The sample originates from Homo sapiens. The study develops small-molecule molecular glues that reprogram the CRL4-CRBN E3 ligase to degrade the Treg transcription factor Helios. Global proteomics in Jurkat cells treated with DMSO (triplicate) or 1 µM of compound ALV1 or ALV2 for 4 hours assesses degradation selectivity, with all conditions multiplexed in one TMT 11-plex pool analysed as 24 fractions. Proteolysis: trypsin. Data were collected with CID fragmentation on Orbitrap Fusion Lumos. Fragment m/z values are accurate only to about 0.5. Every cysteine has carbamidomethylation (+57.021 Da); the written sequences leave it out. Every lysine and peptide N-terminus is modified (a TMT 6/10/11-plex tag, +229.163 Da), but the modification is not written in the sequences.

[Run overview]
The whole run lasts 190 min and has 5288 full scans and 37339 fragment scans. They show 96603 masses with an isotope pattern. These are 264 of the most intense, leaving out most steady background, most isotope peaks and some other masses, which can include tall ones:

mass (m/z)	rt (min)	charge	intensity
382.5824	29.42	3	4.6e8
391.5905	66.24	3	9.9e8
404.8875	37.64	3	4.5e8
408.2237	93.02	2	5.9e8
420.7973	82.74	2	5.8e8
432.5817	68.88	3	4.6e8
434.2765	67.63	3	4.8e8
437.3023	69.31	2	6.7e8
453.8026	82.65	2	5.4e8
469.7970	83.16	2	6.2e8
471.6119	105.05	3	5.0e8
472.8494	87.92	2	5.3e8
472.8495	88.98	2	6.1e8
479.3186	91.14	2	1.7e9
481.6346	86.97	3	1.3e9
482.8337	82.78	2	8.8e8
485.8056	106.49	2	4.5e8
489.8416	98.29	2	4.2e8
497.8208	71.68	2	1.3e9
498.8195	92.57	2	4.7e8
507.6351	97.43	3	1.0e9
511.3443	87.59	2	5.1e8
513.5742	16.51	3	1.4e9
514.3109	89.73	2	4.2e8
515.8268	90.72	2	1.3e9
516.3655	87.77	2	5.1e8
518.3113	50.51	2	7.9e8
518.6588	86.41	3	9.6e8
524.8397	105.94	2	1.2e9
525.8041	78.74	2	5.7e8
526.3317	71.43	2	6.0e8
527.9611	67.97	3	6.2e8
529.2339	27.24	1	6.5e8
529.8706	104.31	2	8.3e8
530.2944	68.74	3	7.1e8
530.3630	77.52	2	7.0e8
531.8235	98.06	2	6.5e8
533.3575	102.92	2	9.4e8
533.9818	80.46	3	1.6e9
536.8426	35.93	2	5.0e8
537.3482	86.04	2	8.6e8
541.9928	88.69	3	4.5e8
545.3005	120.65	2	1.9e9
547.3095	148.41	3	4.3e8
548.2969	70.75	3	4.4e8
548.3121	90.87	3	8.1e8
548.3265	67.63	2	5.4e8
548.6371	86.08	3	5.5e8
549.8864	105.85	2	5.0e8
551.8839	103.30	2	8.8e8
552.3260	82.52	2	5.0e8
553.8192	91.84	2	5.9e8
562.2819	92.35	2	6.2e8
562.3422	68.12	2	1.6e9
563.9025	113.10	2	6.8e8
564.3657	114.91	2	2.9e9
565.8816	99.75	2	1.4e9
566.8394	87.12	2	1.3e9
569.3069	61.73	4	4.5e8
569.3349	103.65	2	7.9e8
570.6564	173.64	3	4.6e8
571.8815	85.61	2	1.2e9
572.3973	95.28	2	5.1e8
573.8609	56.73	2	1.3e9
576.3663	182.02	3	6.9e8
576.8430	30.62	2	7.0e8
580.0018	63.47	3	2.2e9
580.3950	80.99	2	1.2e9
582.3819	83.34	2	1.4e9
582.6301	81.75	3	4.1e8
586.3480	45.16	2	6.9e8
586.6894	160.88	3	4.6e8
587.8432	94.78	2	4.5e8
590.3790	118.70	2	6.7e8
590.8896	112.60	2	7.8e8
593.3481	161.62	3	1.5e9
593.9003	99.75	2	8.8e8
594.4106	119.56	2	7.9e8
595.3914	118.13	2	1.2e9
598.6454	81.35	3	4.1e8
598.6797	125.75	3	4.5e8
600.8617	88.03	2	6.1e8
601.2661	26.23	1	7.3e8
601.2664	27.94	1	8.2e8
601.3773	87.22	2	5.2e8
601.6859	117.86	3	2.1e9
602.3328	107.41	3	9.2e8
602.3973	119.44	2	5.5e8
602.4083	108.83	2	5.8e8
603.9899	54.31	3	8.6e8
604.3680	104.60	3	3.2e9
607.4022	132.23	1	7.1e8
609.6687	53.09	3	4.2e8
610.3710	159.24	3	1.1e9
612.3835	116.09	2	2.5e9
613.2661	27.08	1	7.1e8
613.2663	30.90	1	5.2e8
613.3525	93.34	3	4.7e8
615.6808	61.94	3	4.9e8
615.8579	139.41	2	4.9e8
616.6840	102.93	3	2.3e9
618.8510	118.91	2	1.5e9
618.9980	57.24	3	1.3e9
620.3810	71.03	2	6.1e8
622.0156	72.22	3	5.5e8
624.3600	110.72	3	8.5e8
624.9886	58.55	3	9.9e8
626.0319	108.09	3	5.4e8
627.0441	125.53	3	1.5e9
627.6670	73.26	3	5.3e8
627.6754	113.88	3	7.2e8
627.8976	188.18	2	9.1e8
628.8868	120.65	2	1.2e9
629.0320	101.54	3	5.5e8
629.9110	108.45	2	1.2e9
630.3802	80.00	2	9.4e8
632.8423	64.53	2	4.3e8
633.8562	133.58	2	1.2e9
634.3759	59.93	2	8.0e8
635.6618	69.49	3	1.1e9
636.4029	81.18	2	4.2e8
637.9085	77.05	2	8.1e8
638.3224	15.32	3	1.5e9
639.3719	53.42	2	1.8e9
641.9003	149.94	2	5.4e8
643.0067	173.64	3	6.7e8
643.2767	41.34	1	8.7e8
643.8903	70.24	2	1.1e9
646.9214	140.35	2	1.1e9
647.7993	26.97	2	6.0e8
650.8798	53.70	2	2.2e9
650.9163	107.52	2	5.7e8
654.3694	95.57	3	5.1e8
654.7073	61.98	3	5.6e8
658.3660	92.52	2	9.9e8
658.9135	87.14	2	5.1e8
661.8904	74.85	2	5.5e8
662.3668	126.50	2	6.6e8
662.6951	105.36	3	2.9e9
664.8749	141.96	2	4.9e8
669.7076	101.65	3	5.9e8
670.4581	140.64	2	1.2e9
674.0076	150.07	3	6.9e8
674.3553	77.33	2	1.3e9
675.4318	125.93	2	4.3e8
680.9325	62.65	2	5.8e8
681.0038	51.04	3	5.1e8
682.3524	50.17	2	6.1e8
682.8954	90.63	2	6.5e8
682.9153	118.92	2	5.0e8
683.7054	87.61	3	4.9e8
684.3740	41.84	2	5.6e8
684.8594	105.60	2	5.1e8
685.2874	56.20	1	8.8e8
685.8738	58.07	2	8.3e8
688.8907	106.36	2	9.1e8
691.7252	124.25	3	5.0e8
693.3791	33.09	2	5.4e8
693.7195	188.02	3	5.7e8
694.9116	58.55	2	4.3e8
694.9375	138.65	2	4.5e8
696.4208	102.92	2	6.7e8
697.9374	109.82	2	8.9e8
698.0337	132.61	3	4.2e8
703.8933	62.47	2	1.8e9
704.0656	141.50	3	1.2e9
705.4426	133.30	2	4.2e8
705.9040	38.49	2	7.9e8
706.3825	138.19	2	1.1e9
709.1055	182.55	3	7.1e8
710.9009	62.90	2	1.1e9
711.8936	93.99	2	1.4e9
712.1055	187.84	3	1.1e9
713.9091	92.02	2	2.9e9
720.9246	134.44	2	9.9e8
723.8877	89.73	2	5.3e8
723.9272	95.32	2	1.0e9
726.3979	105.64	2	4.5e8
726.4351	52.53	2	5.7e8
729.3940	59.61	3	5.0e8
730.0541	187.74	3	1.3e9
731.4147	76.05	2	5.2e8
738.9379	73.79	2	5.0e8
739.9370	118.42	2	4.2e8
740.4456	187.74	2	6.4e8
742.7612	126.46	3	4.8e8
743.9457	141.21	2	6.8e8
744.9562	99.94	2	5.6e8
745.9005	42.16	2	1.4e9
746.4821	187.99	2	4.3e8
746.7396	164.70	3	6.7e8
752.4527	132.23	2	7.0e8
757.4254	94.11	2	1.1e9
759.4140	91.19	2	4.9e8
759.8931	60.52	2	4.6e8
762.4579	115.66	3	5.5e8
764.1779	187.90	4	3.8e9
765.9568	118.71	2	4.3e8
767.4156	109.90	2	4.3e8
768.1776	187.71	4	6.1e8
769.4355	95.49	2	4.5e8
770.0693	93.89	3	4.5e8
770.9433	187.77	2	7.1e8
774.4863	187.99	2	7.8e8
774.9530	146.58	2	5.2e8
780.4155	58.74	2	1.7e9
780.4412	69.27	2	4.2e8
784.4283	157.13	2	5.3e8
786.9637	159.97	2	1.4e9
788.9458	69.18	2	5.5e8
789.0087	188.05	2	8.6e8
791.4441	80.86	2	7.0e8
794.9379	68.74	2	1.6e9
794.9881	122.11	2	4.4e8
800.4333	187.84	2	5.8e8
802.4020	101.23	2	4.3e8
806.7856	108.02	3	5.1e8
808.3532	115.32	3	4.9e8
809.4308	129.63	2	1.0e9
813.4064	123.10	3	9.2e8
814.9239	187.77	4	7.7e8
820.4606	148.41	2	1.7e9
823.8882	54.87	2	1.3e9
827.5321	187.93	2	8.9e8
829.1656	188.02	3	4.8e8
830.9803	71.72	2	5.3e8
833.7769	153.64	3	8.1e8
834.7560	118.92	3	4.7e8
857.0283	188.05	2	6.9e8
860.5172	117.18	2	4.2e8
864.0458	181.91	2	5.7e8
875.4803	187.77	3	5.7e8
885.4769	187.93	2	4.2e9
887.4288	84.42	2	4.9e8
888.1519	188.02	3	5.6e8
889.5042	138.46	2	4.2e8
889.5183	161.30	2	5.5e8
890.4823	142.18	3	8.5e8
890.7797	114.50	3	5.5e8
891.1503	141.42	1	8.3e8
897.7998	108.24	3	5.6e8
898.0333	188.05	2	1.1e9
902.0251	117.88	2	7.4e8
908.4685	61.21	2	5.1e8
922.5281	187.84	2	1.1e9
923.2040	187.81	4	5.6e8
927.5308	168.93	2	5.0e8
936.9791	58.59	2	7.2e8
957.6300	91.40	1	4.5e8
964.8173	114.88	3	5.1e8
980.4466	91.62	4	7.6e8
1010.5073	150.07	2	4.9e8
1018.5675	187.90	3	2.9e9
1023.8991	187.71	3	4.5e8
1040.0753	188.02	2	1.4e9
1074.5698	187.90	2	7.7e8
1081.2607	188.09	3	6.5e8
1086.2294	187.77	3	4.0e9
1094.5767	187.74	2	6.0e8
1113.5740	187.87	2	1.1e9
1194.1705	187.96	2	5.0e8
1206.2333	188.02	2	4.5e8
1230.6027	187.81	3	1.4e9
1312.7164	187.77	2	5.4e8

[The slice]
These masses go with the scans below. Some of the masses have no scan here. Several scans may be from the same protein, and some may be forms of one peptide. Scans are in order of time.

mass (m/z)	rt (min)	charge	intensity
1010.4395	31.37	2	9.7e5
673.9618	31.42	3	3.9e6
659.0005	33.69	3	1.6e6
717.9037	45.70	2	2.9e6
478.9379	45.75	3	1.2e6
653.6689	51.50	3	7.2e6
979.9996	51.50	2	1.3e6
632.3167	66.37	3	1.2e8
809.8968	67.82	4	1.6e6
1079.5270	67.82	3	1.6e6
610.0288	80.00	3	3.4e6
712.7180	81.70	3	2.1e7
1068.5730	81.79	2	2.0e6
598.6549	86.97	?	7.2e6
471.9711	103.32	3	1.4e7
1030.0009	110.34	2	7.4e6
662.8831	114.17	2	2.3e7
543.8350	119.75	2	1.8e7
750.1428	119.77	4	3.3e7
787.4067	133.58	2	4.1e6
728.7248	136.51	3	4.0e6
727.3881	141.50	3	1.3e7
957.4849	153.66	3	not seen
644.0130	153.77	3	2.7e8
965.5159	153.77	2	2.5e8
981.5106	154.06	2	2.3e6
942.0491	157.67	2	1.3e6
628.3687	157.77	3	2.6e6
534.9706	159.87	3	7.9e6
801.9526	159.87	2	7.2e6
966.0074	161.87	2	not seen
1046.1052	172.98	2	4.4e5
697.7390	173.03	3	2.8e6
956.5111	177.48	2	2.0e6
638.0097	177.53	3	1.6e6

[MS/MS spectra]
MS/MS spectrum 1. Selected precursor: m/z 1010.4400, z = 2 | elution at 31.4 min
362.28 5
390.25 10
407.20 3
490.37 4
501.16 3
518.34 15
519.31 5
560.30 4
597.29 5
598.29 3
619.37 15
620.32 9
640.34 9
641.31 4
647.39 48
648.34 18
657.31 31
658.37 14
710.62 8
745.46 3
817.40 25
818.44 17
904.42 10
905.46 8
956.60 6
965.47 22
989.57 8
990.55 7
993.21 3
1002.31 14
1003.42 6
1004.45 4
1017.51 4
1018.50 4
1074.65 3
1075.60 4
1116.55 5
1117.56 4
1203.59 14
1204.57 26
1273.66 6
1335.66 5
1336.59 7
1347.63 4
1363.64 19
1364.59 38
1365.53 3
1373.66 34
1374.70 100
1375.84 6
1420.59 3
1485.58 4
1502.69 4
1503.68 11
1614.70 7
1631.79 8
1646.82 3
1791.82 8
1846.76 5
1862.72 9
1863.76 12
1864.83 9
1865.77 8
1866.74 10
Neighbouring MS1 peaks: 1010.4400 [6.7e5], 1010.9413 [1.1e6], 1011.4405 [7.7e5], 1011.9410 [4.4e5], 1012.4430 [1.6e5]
Fragment matches: y4 (560.30); y5 (657.31); y6 (817.40); y9 (1116.55); y11 (1373.66); y12 (1502.69); b1 (390.25); b2 (518.34); b3 (647.39); b5 (904.42); b6 (1017.51); b7 (1074.65); b8 (1203.59); b9 (1363.64); y5-NH3 (640.34); y12-NH3 (1485.58); b2-NH3 (501.16); a1 (362.28); a2 (490.37); a3 (619.37); a6 (989.57); a9 (1335.66); precursor-NH3++ (1002.31); b2 13C (519.31); y5-NH3 13C (641.31); b3 13C (648.34); y5 13C (658.37); y6 13C (818.44)
Rank 1: CQEPCIGECPPCQR, probability 0.99

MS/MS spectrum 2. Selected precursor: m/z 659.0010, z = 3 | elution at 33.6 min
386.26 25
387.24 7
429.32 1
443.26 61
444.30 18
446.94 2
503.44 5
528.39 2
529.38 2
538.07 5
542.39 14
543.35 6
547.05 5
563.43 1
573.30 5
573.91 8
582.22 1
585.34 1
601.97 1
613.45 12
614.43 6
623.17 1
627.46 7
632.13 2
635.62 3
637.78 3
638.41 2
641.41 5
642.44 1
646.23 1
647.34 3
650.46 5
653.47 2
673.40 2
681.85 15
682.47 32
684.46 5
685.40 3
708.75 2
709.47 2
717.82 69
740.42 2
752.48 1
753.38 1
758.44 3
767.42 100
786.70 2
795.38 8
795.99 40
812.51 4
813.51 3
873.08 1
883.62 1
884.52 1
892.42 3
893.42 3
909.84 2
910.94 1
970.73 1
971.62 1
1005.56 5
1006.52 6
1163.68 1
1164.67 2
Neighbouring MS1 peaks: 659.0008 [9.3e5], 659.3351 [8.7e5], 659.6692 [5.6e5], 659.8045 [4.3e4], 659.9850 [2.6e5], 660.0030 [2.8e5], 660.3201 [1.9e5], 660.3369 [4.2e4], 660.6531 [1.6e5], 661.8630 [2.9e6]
Fragment matches: y4 (386.26); y5 (443.26); y6 (542.39); y7 (613.45); y8 (684.46); y9 (812.51); b7 (892.42); b8 (1005.56); b9++ (547.05); b12++ (681.85); b13++ (717.82); b10-H2O++ (573.30); y4 13C (387.24); y5 13C (444.30); y6 13C (543.35); y7 13C (614.43)
Rank 1: M(+15.99)GENSGALSAQAAVGPGGR, probability 0.99

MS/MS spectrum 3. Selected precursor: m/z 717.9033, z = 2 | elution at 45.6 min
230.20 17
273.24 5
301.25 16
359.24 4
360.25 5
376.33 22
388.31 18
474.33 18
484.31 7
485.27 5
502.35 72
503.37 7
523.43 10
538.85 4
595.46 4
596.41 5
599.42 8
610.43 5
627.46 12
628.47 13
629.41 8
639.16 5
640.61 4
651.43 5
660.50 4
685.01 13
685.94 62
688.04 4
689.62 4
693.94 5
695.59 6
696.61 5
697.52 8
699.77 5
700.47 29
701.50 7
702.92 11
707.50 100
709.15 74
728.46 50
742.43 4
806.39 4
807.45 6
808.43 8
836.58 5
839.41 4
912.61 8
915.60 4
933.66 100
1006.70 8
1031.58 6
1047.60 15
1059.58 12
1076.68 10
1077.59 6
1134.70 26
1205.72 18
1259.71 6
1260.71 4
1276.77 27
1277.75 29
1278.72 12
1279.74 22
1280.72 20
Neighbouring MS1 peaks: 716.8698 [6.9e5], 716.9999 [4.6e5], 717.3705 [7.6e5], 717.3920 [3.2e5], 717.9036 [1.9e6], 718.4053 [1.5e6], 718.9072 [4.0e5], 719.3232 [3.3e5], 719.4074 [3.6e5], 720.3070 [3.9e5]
Fragment matches: y1 (376.33); y2 (523.43); y3 (610.43); y4 (707.50); y5 (836.58); y6 (933.66); y7 (1047.60); y8 (1134.70); b1 (301.25); b2 (388.31); b3 (502.35); b4 (599.42); b5 (728.46); b7 (912.61); b8 (1059.58); y1-NH3 (359.24); y4-H2O (689.62); y6-H2O (915.60); b3-H2O (484.31); b6-H2O (807.45); b6-NH3 (808.43); a1 (273.24); a2 (360.25); a3 (474.33); a5 (700.47); a8 (1031.58); precursor-H2O++ (709.15); b3 13C (503.37)
Rank 1: ASNPEPSFK, probability 0.99

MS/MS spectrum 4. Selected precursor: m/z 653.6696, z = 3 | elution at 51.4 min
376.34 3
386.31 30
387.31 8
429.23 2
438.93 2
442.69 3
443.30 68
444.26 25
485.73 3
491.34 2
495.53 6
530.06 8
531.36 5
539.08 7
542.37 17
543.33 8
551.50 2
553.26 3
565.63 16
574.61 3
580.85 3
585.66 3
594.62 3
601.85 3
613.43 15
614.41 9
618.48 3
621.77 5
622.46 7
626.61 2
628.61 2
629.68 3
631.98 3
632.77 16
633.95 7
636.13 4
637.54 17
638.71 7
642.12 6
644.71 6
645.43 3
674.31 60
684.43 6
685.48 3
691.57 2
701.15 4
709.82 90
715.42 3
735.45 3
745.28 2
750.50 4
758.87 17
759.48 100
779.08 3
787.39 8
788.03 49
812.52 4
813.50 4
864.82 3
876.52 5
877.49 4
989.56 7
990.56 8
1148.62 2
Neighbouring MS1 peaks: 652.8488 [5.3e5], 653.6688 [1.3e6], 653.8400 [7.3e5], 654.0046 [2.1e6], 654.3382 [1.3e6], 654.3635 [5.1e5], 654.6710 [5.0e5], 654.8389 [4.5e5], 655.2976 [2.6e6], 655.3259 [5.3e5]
Compared with scan 2, the neutral mass is about 15.99 Da lighter. Shared peaks include scan 2's y4, y5, y6, y7, y8 and y9. Moved by the same mass, divided by the ion's charge: that scan's b7 to 876.52, b8 to 989.56, b12++ to 674.31, b13++ to 709.82.
Fragment matches: y4 (386.31); y5 (443.30); y6 (542.37); y7 (613.43); y8 (684.43); y9 (812.52); b7 (876.52); b8 (989.56); b12++ (674.31); b13++ (709.82); b14++ (758.87); b9-H2O++ (530.06); b10-H2O++ (565.63); b6-H2O or b15++ (787.39); y4 13C (387.31); y5 13C (444.26); y6 13C (543.33); y8 13C (685.48); b7 13C (877.49)
Rank 1: MGENSGALSAQAAVGPGGR, probability 0.99

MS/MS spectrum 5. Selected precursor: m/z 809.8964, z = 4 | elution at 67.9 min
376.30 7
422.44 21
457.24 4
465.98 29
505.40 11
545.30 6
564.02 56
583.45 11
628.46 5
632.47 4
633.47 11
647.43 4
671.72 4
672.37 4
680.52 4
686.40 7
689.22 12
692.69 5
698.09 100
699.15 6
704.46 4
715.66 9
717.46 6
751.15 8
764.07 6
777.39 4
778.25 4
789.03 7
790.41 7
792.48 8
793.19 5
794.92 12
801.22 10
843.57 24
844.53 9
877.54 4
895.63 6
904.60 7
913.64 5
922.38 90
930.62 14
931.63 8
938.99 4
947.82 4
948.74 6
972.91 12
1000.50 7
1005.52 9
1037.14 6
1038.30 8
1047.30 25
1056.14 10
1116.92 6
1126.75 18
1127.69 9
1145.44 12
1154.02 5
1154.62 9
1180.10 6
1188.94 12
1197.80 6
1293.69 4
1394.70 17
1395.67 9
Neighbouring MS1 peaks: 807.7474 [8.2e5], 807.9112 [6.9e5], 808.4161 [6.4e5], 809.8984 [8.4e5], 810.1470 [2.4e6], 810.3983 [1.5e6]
Fragment matches: y1 (376.30); y2 (505.40); y3 (633.47); y5 (843.57); y5++ (422.44); y6 (930.62); y6++ (465.98); y8 (1126.75); y8++ (564.02); y11++ (715.66); y12++ (751.15); y16++ (922.38); y17++ (972.91); b3 (545.30); b6 (790.41); b7 (877.54); b8 (1005.52); b9++ (583.45); b11 (1394.70); b11++ (698.09); b16++ (904.60); b19++ (1056.14); b21++ (1154.02); b22++ (1197.80); y13-H2O++ (792.48); b16-H2O++ (895.63); b17-H2O++ (938.99); b19-H2O++ (1047.30); y5 13C (844.53); y6 13C (931.63); y8 13C (1127.69); b11 13C (1395.67)
Rank 1: DAETGSSQCQTPGSTASSEPVSPLQEK, probability 0.99

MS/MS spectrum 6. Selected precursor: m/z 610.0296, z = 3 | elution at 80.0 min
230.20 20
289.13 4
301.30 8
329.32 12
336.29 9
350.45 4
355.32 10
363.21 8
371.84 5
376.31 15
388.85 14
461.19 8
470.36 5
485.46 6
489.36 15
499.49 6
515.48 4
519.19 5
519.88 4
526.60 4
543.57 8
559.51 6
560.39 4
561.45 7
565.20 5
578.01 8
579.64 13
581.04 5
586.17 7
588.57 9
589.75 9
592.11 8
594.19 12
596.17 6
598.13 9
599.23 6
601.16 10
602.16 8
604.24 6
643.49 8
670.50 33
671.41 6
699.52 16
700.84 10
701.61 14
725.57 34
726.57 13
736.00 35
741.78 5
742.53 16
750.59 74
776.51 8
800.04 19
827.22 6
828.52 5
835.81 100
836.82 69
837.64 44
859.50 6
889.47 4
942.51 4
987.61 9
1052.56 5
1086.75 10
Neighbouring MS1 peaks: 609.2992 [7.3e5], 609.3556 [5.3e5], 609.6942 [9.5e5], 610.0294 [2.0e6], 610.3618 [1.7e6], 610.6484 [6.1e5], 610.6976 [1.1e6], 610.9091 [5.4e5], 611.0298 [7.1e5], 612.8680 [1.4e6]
Fragment matches: y1 (376.31); y4 (742.53); y9++ (670.50); y10++ (750.59); b1 (329.32); b2 (489.36); b4 (699.52); b5 (859.50); b6 (987.61); b7 (1086.75); y2-NH3 (515.48); y4-NH3 (725.57); a1 (301.30); y4-NH3 13C (726.57)
Rank 1: VCPICQVPIRK, probability 0.99

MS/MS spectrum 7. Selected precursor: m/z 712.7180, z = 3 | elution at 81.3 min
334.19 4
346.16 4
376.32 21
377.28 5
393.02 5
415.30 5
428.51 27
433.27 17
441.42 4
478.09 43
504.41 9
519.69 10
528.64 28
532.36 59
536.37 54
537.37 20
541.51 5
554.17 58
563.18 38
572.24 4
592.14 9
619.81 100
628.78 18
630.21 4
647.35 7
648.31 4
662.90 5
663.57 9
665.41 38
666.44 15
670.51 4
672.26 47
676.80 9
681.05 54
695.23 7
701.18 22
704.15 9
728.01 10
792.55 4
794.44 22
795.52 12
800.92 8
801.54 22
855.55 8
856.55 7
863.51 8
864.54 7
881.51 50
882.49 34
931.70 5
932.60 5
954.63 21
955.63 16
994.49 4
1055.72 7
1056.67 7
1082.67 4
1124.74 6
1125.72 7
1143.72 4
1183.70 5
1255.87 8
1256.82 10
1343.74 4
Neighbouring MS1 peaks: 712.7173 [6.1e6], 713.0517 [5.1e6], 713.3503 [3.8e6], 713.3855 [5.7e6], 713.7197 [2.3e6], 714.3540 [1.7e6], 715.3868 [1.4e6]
Fragment matches: y1 (376.32); y2 (536.37); y3 (665.41); y4 (794.44); y5 (881.51); y5++ (441.42); y6 (994.49); y7++ (541.51); y8++ (592.14); y10++ (676.80); b4 (670.51); b6 (855.55); b6++ (428.51); b7 (954.63); b7++ (478.09); b8 (1055.72); b8++ (528.64); b10 (1255.87); b10++ (628.78); b11++ (672.26); b13++ (800.92); y3-H2O (647.35); y5-H2O (863.51); y7-H2O++ (532.36); b9-H2O (1124.74); b9-NH3 (1125.72); b9-H2O++ (563.18); b11-H2O++ (662.90); y1 13C (377.28); y2 13C (537.37); y3-H2O 13C (648.31); y3 13C (666.44); y4 13C (795.52); y5 13C (882.49); b7 13C (955.63)
Rank 1: LAQQNAVTSLSEECK, probability 0.99

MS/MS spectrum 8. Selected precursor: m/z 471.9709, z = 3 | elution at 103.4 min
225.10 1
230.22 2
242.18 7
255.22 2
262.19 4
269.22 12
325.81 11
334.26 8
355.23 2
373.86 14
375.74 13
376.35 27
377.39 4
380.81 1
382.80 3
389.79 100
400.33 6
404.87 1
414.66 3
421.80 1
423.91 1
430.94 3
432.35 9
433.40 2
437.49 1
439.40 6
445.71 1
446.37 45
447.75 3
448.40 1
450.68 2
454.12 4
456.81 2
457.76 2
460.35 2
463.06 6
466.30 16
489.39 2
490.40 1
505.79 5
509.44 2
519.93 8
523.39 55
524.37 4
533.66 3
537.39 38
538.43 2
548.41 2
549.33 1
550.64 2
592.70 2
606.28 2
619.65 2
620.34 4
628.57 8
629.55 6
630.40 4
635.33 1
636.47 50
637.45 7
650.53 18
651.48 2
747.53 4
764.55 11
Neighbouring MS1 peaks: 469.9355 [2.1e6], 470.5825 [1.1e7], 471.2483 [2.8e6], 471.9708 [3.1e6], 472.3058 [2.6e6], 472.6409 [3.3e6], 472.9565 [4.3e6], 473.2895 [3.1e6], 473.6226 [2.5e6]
Fragment matches: y1 (376.35); y2 (523.39); y2++ (262.19); y3 (636.47); y4 (764.55); y4++ (382.80); y5++ (439.40); b2 (400.33); b3 (537.39); b3++ (269.22); b4 (650.53); b4++ (325.81); b5++ (389.79); b6++ (446.37); b7++ (519.93); y4-NH3 (747.53); a3 (509.44); precursor-H2O+++ (466.30); y1 13C (377.39); y2 13C (524.37); b3 13C (538.43); y3 13C (637.45); b4 13C (651.48)
Rank 1: AVHLQLFK, probability 0.99

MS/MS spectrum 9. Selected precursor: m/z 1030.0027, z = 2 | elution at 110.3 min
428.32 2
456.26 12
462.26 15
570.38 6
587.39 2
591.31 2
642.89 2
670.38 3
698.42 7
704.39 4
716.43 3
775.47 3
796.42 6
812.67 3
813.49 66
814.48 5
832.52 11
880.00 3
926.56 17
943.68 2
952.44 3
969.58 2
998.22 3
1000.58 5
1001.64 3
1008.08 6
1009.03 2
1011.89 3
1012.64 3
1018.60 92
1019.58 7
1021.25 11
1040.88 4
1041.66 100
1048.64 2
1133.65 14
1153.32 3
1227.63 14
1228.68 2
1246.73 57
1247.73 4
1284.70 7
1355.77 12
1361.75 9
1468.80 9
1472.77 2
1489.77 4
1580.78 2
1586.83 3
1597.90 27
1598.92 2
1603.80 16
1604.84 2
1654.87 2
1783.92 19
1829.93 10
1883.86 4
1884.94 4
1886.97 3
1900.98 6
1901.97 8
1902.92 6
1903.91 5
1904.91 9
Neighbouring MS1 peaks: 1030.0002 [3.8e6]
Fragment matches: y4 (462.26); y5 (591.31); y6 (704.39); y7 (775.47); y8 (832.52); y9 (1018.60); y10 (1133.65); y11 (1246.73); y12 (1361.75); y13 (1489.77); y14 (1603.80); b2 (456.26); b3 (570.38); b4 (698.42); b5 (813.49); b6 (926.56); b7 (1041.66); b8 (1227.63); b9 (1284.70); b10 (1355.77); b11 (1468.80); b12 (1597.90); b13 (1654.87); b14 (1783.92); b15 (1884.94); y9-H2O (1000.58); y13-NH3 (1472.77); y14-NH3 (1586.83); b5-NH3 (796.42); b12-NH3 (1580.78); a2 (428.32); a4 (670.38); precursor-H2O++ (1021.25); y9 13C (1019.58); y11 13C (1247.73); b12 13C (1598.92); y14 13C (1604.84)
Rank 1: PENQDIDWGALEGETR, probability 0.99

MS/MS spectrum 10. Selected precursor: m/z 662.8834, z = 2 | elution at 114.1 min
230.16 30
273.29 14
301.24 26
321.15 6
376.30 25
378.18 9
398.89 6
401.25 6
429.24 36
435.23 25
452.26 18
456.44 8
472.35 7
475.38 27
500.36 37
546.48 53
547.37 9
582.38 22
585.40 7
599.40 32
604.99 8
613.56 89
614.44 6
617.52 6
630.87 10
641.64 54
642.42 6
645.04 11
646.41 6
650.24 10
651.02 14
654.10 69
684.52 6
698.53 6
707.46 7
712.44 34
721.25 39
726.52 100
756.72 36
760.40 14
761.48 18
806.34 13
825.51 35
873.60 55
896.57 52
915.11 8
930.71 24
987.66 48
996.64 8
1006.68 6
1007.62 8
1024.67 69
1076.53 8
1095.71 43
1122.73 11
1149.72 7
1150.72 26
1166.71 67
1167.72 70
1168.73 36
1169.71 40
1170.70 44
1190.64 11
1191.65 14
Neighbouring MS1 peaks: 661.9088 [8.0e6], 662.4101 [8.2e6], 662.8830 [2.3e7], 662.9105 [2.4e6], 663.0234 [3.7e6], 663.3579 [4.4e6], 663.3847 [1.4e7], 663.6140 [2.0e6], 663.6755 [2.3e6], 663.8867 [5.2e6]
Fragment matches: y4 (452.26); y5 (599.40); y6 (712.44); y7 (825.51); y8 (896.57); y9 (1024.67); b1 (301.24); b2 (429.24); b3 (500.36); b4 (613.56); b5 (726.52); b6 (873.60); b7 (930.71); b8 (987.66); b9 (1150.72); y2-NH3 (321.15); y3-NH3 (378.18); y4-NH3 (435.23); y5-NH3 (582.38); y9-H2O (1006.68); y9-NH3 (1007.62); a1 (273.29); a2 (401.25); a3 (472.35); a4 (585.40); a5 (698.53); a9 (1122.73); precursor-H2O++ (654.10); b4 13C (614.44)
Rank 1: AQALLFGGYR, probability 0.99

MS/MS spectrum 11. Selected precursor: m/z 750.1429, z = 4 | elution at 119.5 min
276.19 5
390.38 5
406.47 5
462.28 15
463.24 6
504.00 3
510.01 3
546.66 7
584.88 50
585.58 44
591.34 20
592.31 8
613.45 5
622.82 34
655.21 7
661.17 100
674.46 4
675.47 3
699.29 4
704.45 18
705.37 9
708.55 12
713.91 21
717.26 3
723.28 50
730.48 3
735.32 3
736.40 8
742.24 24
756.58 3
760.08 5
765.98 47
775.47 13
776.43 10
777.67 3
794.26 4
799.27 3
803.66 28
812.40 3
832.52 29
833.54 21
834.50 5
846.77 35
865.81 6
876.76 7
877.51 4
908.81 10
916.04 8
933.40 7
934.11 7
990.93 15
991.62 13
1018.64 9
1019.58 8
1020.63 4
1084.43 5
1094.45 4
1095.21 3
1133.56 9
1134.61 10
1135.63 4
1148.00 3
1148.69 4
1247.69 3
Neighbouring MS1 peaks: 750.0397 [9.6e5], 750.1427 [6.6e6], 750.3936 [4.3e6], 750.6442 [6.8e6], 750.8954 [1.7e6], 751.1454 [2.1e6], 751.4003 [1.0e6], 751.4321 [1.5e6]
Compared with scan 9, this peptide measures about 938.55 Da heavier. The peaks in common include scan 9's y4, y5, y6, y7, y8, y9 and y10.
Fragment matches: y2 (276.19); y4 (462.28); y5 (591.34); y6 (704.45); y7 (775.47); y8 (832.52); y9 (1018.64); y9++ (510.01); y10 (1133.56); b4 (674.46); b5++ (406.47); b11++ (876.76); b12+++ (622.82); b13++ (990.93); b13+++ (661.17); b11+++ or b6++ (584.88); y4 13C (463.24); y5 13C (592.31); y6 13C (705.37)
Rank 1: YPALHKPENQDIDWGALEGETR, probability 0.99

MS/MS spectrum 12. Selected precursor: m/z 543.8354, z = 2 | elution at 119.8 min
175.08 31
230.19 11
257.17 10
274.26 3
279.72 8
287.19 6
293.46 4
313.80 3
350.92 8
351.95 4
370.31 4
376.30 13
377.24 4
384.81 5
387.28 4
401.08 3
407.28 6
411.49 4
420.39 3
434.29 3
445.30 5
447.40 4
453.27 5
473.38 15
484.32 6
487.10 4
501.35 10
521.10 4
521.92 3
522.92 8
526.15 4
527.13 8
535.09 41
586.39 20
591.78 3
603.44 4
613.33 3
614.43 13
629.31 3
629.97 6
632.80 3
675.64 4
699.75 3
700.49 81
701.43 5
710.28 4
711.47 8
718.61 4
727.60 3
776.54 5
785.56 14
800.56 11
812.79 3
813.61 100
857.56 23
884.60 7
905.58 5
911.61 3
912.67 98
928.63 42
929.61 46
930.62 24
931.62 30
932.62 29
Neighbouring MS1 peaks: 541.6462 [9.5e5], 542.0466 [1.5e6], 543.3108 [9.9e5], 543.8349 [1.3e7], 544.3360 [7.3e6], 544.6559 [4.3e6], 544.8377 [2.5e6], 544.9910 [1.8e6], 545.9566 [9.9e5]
Fragment matches: y1 (175.08); y2 (274.26); y3 (387.28); y4 (501.35); y5 (614.43); y6 (800.56); b1 (287.19); b2 (473.38); b3 (586.39); b4 (700.49); b5 (813.61); b6 (912.67); y2-NH3 (257.17); y3-NH3 (370.31); y4-NH3 (484.32); a2 (445.30); a5 (785.56); a6 (884.60); precursor-H2O++ (535.09); b4 13C (701.43)
Rank 1: GWLNIVR, probability 0.99

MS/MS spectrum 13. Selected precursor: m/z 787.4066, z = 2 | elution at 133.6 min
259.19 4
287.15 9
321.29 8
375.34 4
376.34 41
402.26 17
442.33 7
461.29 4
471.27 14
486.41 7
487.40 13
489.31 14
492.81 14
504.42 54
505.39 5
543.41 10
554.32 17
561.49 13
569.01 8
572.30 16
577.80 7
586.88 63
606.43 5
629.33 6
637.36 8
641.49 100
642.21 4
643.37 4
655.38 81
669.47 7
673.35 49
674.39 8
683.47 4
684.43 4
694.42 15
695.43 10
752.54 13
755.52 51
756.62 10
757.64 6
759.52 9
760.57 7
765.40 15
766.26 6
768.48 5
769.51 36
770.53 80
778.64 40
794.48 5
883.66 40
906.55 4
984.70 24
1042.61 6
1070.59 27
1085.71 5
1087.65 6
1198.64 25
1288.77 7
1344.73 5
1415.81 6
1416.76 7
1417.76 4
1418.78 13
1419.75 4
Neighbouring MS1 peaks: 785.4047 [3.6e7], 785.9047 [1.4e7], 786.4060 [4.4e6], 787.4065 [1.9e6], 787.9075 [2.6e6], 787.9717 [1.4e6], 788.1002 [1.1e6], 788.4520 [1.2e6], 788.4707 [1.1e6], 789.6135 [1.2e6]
Fragment matches: -
Rank 1: unknown

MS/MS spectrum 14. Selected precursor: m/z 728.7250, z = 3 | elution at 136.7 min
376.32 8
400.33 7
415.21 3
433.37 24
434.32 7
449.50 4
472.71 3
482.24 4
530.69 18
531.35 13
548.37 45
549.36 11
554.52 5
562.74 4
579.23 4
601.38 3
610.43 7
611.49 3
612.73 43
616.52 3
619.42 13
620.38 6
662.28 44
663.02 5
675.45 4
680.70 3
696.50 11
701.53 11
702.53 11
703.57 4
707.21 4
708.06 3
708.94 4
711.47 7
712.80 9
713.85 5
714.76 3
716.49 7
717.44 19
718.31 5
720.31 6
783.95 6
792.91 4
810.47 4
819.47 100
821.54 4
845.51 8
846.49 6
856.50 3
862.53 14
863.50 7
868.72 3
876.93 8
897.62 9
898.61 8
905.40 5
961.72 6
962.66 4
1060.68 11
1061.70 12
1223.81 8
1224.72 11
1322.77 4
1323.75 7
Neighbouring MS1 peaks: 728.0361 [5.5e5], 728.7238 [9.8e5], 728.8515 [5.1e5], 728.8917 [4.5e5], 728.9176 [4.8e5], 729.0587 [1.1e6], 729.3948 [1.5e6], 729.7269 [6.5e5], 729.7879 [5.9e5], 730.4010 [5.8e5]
Fragment matches: y1 (376.32); y2 (433.37); y3 (548.37); y4 (619.42); y6 (862.53); y7 (961.72); y10++ (708.94); b2 (400.33); b4 (610.43); b5 (711.47); b7 (897.62); b8 (1060.68); b8++ (530.69); b9 (1223.81); b9++ (612.73); b10 (1322.77); b10++ (662.28); y4-H2O (601.38); y5-NH3 (716.49); y6-NH3 (845.51); b11-H2O++ (717.44); y2 13C (434.32); y3 13C (549.36); b4 13C (611.49); y4 13C (620.38); y6-NH3 13C (846.49); y6 13C (863.50); y7 13C (962.66)
Rank 1: GLPLTGEYYVENADGK, probability 0.99

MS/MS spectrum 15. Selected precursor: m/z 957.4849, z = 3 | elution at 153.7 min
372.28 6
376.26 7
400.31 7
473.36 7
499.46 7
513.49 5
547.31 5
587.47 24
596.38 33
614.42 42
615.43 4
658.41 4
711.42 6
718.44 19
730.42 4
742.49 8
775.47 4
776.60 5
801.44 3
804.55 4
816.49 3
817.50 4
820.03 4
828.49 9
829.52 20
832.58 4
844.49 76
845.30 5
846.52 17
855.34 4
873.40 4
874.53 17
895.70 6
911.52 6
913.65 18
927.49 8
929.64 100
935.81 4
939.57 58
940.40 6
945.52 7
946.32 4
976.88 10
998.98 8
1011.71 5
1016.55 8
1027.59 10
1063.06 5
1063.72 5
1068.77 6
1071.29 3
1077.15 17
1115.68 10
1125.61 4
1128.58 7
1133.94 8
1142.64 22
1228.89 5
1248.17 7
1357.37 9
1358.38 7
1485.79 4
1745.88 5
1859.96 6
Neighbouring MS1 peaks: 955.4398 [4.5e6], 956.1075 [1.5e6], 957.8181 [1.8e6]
Fragment matches: y1 (376.26); y3 (587.47); y4 (718.44); y5 (817.50); y6 (874.53); y8 (1125.61); y18++ (1128.58); b4 (775.47); b6 (945.52); b7 (1016.55); b8 (1115.68); b11 (1485.79); b13 (1745.88); b13++ (873.40); b14 (1859.96); b15++ (998.98); b16++ (1027.59); b17++ (1077.15); b18++ (1142.64); b6-H2O (927.49); b18-H2O++ or b18-NH3++ (1133.94)
Rank 1: QQECGIAVLEQMENHGVMPNK, probability 0.99

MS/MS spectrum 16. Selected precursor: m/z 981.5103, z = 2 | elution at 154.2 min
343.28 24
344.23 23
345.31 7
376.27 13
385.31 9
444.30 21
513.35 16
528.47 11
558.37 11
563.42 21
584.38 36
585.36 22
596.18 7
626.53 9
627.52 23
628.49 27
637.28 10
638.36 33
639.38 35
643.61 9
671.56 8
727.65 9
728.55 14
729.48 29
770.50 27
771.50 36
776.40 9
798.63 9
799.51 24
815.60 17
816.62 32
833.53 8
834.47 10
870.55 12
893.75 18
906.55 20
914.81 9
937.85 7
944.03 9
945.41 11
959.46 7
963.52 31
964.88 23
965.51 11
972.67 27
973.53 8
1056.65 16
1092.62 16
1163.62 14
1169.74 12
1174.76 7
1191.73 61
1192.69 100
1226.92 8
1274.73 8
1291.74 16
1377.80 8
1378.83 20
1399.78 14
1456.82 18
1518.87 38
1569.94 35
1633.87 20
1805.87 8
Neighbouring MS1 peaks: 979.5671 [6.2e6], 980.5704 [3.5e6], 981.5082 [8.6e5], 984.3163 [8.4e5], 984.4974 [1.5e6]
Fragment matches: y4 (563.42); y7 (906.55); y9 (1092.62); y10 (1163.62); y11 (1291.74); y13 (1518.87); y14 (1633.87); b2 (444.30); b3 (558.37); b4 (671.56); b5 (799.51); b6 (870.55); b8 (1056.65); b9 (1169.74); b11 (1399.78); b12 (1456.82); b13 (1569.94); y2-NH3 (376.27); y6-NH3 (776.40); y11-NH3 (1274.73); a5 (771.50); precursor-H2O++ (972.67)
Rank 1: VDNIQAGELTEGIW(+31.99)R, probability 0.85

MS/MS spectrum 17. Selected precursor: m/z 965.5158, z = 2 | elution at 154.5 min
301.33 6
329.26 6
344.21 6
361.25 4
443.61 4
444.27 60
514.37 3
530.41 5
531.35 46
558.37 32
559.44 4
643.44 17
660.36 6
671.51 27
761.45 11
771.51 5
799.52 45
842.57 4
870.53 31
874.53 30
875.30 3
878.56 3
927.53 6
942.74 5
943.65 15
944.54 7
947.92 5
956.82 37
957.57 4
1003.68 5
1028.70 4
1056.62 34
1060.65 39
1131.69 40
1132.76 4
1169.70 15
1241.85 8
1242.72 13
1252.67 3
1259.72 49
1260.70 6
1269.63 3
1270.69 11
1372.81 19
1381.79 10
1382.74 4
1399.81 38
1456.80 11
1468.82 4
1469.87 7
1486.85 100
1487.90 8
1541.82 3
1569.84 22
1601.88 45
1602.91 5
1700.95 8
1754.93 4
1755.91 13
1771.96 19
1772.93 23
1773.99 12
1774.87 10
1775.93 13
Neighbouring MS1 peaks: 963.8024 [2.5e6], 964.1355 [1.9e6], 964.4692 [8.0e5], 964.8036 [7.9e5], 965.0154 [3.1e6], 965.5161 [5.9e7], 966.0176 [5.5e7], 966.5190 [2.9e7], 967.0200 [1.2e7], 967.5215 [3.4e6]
Compared with scan 16, this peptide measures about 31.99 Da lighter. Shared peaks include scan 16's b4, b5, b6, b8, b9, b11, b12 and b13. Shifted by that mass: scan 16's y4 to 531.35, y7 to 874.53, y9 to 1060.65, y10 to 1131.69, y11 to 1259.72.
Fragment matches: y2 (361.25); y4 (531.35); y5 (660.36); y6 (761.45); y7 (874.53); y8 (1003.68); y9 (1060.65); y10 (1131.69); y11 (1259.72); y12 (1372.81); y13 (1486.85); y14 (1601.88); b1 (329.26); b2 (444.27); b3 (558.37); b4 (671.51); b5 (799.52); b6 (870.53); b7 (927.53); b8 (1056.62); b9 (1169.70); b10 (1270.69); b11 (1399.81); b12 (1456.80); b13 (1569.84); b14 (1755.91); y2-NH3 (344.21); y4-NH3 (514.37); y13-H2O (1468.82); y13-NH3 (1469.87); b10-H2O (1252.67); b11-H2O (1381.79); a1 (301.33); a3 (530.41); a4 (643.44); a5 (771.51); a6 (842.57); a8 (1028.70); a13 (1541.82); y11-NH3 or a10 (1242.72); precursor-H2O++ (956.82); b3 13C (559.44); y10 13C (1132.76); y11 13C (1260.70); y13 13C (1487.90); y14 13C (1602.91)
Rank 1: VDNIQAGELTEGIWR, probability 0.99

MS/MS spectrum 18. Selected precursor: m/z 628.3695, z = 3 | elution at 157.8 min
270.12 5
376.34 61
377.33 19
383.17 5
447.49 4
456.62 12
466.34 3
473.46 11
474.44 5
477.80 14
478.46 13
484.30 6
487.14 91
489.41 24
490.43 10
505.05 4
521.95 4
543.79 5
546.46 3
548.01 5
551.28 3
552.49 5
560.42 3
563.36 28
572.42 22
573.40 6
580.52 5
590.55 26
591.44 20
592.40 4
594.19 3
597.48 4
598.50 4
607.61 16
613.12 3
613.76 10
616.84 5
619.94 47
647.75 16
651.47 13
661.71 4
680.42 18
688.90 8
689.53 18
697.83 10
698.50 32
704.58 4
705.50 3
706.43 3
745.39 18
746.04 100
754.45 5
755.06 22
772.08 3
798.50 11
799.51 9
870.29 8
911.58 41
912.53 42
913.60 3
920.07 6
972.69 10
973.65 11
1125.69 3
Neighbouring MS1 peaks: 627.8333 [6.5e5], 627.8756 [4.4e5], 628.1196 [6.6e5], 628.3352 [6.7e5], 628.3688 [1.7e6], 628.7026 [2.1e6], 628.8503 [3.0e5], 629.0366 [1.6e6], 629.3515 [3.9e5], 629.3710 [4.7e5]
Fragment matches: y1 (376.34); y2 (489.41); y3 (590.55); y7 (972.69); y7++ (487.14); b3 (473.46); b4 (572.42); b6 (798.50); b7 (911.58); b7++ (456.62); b8++ (505.05); b5-H2O (651.47); b12-H2O++ (688.90); b13-H2O++ (745.39); b11++ or y10-H2O++ (647.75); y1 13C (377.33); y2 13C (490.43); b4 13C (573.40)
Rank 1: GADVPEIPGDLTLK, probability 0.99

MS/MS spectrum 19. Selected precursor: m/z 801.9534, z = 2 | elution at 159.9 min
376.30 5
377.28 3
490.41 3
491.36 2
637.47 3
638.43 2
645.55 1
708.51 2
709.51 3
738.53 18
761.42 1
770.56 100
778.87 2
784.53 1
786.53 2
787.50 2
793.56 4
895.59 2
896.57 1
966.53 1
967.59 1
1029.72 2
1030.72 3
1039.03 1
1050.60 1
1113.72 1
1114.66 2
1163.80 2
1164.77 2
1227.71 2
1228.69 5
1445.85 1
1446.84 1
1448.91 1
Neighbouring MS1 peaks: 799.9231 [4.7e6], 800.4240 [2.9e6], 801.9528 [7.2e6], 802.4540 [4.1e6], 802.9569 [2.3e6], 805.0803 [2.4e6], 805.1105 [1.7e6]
Fragment matches: y1 (376.30); y4 (709.51); b1 (377.28); b2 (490.41); b3 (637.47); b4 (708.51); b9 (1227.71); b3 13C (638.43)
Rank 1: FLFASVM(+15.99)ADK, probability 0.90

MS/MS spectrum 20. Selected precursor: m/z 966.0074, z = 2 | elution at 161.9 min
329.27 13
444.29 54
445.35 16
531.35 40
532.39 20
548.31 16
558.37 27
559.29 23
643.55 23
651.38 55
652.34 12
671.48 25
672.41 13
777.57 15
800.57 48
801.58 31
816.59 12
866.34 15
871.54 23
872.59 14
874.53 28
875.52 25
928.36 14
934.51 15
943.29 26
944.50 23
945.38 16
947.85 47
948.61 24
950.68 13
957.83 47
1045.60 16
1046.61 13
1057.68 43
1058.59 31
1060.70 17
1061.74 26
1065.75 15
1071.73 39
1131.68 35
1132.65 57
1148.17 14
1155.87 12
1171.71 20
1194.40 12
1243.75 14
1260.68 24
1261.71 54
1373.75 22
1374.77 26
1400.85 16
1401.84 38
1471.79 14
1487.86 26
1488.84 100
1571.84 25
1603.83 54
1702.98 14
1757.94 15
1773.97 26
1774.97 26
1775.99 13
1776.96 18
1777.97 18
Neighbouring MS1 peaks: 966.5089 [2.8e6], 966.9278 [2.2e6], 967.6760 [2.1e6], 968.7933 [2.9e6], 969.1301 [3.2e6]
Relative to scan 17, the neutral mass is about 0.98 Da heavier. The peaks in common include scan 17's b1, b2, b3, b4, y4, y7, y9 and y10.
Fragment matches: y4 (531.35); y7 (874.53); y9 (1060.70); y10 (1131.68); y11 (1260.68); y12 (1373.75); y13 (1487.86); b1 (329.27); b2 (444.29); b3 (558.37); b4 (671.48); b5 (800.57); b6 (871.54); b8 (1057.68); b11 (1400.85); a10 or y11-NH3 (1243.75); b2 13C (445.35); b4 13C (672.41); b5 13C (801.58); b6 13C (872.59); b8 13C (1058.59)
Rank 1: VDNIQ(+0.98)AGELTEGIWR, probability 0.95

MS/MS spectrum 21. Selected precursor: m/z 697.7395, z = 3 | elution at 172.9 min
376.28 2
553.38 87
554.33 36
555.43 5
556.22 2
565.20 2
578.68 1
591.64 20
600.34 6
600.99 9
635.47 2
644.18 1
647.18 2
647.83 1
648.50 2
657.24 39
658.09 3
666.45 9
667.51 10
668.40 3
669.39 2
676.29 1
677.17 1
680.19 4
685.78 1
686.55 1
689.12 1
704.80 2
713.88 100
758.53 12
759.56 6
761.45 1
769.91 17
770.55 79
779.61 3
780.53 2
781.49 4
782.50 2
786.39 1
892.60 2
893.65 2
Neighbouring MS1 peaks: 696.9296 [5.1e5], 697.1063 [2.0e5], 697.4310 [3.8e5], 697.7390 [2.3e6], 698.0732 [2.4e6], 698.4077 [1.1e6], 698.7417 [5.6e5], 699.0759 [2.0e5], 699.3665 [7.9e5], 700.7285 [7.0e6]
Fragment matches: y5 (553.38); y6 (666.45); y7 (779.61); y8 (892.60); y13++ (667.51); b6 (758.53); b11++ (600.34); b12++ (657.24); b13++ (713.88); b14++ (769.91); b11-H2O++ (591.64); y5 13C (554.33); b6 13C (759.56)
Rank 1: AVTSGLPGDTALLLPPSPR, probability 0.90

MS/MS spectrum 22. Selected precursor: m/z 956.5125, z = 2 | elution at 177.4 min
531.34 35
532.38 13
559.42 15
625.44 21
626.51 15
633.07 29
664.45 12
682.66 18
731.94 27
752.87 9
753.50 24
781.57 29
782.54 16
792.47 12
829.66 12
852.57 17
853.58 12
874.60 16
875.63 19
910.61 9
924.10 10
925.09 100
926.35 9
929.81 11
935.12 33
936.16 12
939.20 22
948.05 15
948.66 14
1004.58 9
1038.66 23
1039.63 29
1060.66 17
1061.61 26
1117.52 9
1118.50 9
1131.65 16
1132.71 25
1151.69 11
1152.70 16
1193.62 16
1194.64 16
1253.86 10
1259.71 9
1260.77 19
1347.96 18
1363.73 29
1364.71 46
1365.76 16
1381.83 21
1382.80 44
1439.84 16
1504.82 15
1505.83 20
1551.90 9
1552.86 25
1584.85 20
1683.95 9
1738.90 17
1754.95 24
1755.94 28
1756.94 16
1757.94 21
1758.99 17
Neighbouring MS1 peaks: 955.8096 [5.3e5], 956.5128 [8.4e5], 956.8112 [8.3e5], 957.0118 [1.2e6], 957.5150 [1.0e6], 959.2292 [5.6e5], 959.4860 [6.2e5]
Relative to scan 17, this peptide measures about 18.01 Da lighter. The peaks in common include scan 17's y4, y7, y9, y10 and y11. Moved by the same mass: scan 17's b5 to 781.57, b6 to 852.57, b8 to 1038.66, b9 to 1151.69, b11 to 1381.83.
Fragment matches: y4 (531.34); y7 (874.60); y9 (1060.66); y10 (1131.65); y11 (1259.71); y14++ (792.47); b5 (781.57); b6 (852.57); b8 (1038.66); b9 (1151.69); b11 (1381.83); b13 (1551.90); b11-H2O (1363.73); b11-NH3 (1364.71); a4 (625.44); a5 (753.50); y4 13C (532.38); b5 13C (782.54); b6 13C (853.58); b11-NH3 13C (1365.76)
Rank 1: VD(-18.01)NIQAGELTEGIWR, probability 0.85

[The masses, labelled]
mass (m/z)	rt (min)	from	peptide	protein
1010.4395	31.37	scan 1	CQEPCIGECPPCQR	ZNFX1
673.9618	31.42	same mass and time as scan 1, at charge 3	CQEPCIGECPPCQR	ZNFX1
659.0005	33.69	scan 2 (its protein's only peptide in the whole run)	M(+15.99)GENSGALSAQAAVGPGGR	RUNX3 (rests on one peptide)
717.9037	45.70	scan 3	ASNPEPSFK	BCOR
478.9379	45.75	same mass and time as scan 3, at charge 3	ASNPEPSFK	BCOR
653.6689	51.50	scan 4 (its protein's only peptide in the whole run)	MGENSGALSAQAAVGPGGR	RUNX3 (rests on one peptide)
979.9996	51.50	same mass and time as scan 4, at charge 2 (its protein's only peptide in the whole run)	MGENSGALSAQAAVGPGGR	RUNX3 (rests on one peptide)
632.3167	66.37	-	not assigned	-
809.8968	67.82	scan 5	DAETGSSQCQTPGSTASSEPVSPLQEK	ARHGAP32
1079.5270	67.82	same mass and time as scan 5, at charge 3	DAETGSSQCQTPGSTASSEPVSPLQEK	ARHGAP32
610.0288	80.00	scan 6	VCPICQVPIRK	ZNFX1
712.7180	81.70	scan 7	LAQQNAVTSLSEECK	PTK2B
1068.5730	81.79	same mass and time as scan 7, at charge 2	LAQQNAVTSLSEECK	PTK2B
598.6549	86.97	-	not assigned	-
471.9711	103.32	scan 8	AVHLQLFK	DENND1C
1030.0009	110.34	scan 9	PENQDIDWGALEGETR	LCP1
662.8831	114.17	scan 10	AQALLFGGYR	DENND1C
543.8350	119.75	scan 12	GWLNIVR	BCOR
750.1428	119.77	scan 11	YPALHKPENQDIDWGALEGETR	LCP1
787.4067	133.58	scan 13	not assigned	-
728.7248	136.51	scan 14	GLPLTGEYYVENADGK	BCOR
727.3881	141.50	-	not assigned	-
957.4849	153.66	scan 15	QQECGIAVLEQMENHGVMPNK	ECSIT
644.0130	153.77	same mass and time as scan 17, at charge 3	VDNIQAGELTEGIWR	SSRP1
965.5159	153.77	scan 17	VDNIQAGELTEGIWR	SSRP1
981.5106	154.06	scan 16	VDNIQAGELTEGIW(+31.99)R	SSRP1
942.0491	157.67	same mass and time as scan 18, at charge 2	GADVPEIPGDLTLK	ARHGAP32
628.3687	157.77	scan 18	GADVPEIPGDLTLK	ARHGAP32
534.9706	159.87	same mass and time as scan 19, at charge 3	FLFASVM(+15.99)ADK	SORT1
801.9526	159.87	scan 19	FLFASVM(+15.99)ADK	SORT1
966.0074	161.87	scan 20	VDNIQ(+0.98)AGELTEGIWR	SSRP1
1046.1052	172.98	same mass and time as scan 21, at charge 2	AVTSGLPGDTALLLPPSPR	BCOR
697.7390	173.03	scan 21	AVTSGLPGDTALLLPPSPR	BCOR
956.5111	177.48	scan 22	VD(-18.01)NIQAGELTEGIWR	SSRP1
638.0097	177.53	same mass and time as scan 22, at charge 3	VD(-18.01)NIQAGELTEGIWR	SSRP1

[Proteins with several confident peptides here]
- Scans 1 and 6: 2 peptides of NFX1-type zinc finger-containing protein 1 (ZNFX1, Q9P2E3). These scans cover residues 1475-1488 and 1618-1628 of its 1918 residues.
- Scans 3, 12, 14 and 21: 4 peptides of BCL-6 corepressor (BCOR, Q6W2J9). These scans cover residues 320-338, 619-627, 1376-1391 and 1508-1514 of its 1755 residues.
- Scans 5 and 18: 2 peptides of Rho GTPase-activating protein 32 (ARHGAP32, A7KAX9). These scans cover residues 78-91 and 835-861 of its 2087 residues.
- Scans 8 and 10: 2 peptides of DENN domain-containing protein 1C (DENND1C, Q8IV53). These scans cover residues 335-344 and 378-385 of its 801 residues.
- Scans 9 and 11: 2 peptides of Plastin-2 (LCP1, P13796). These scans cover residues 374-395 of its 627 residues.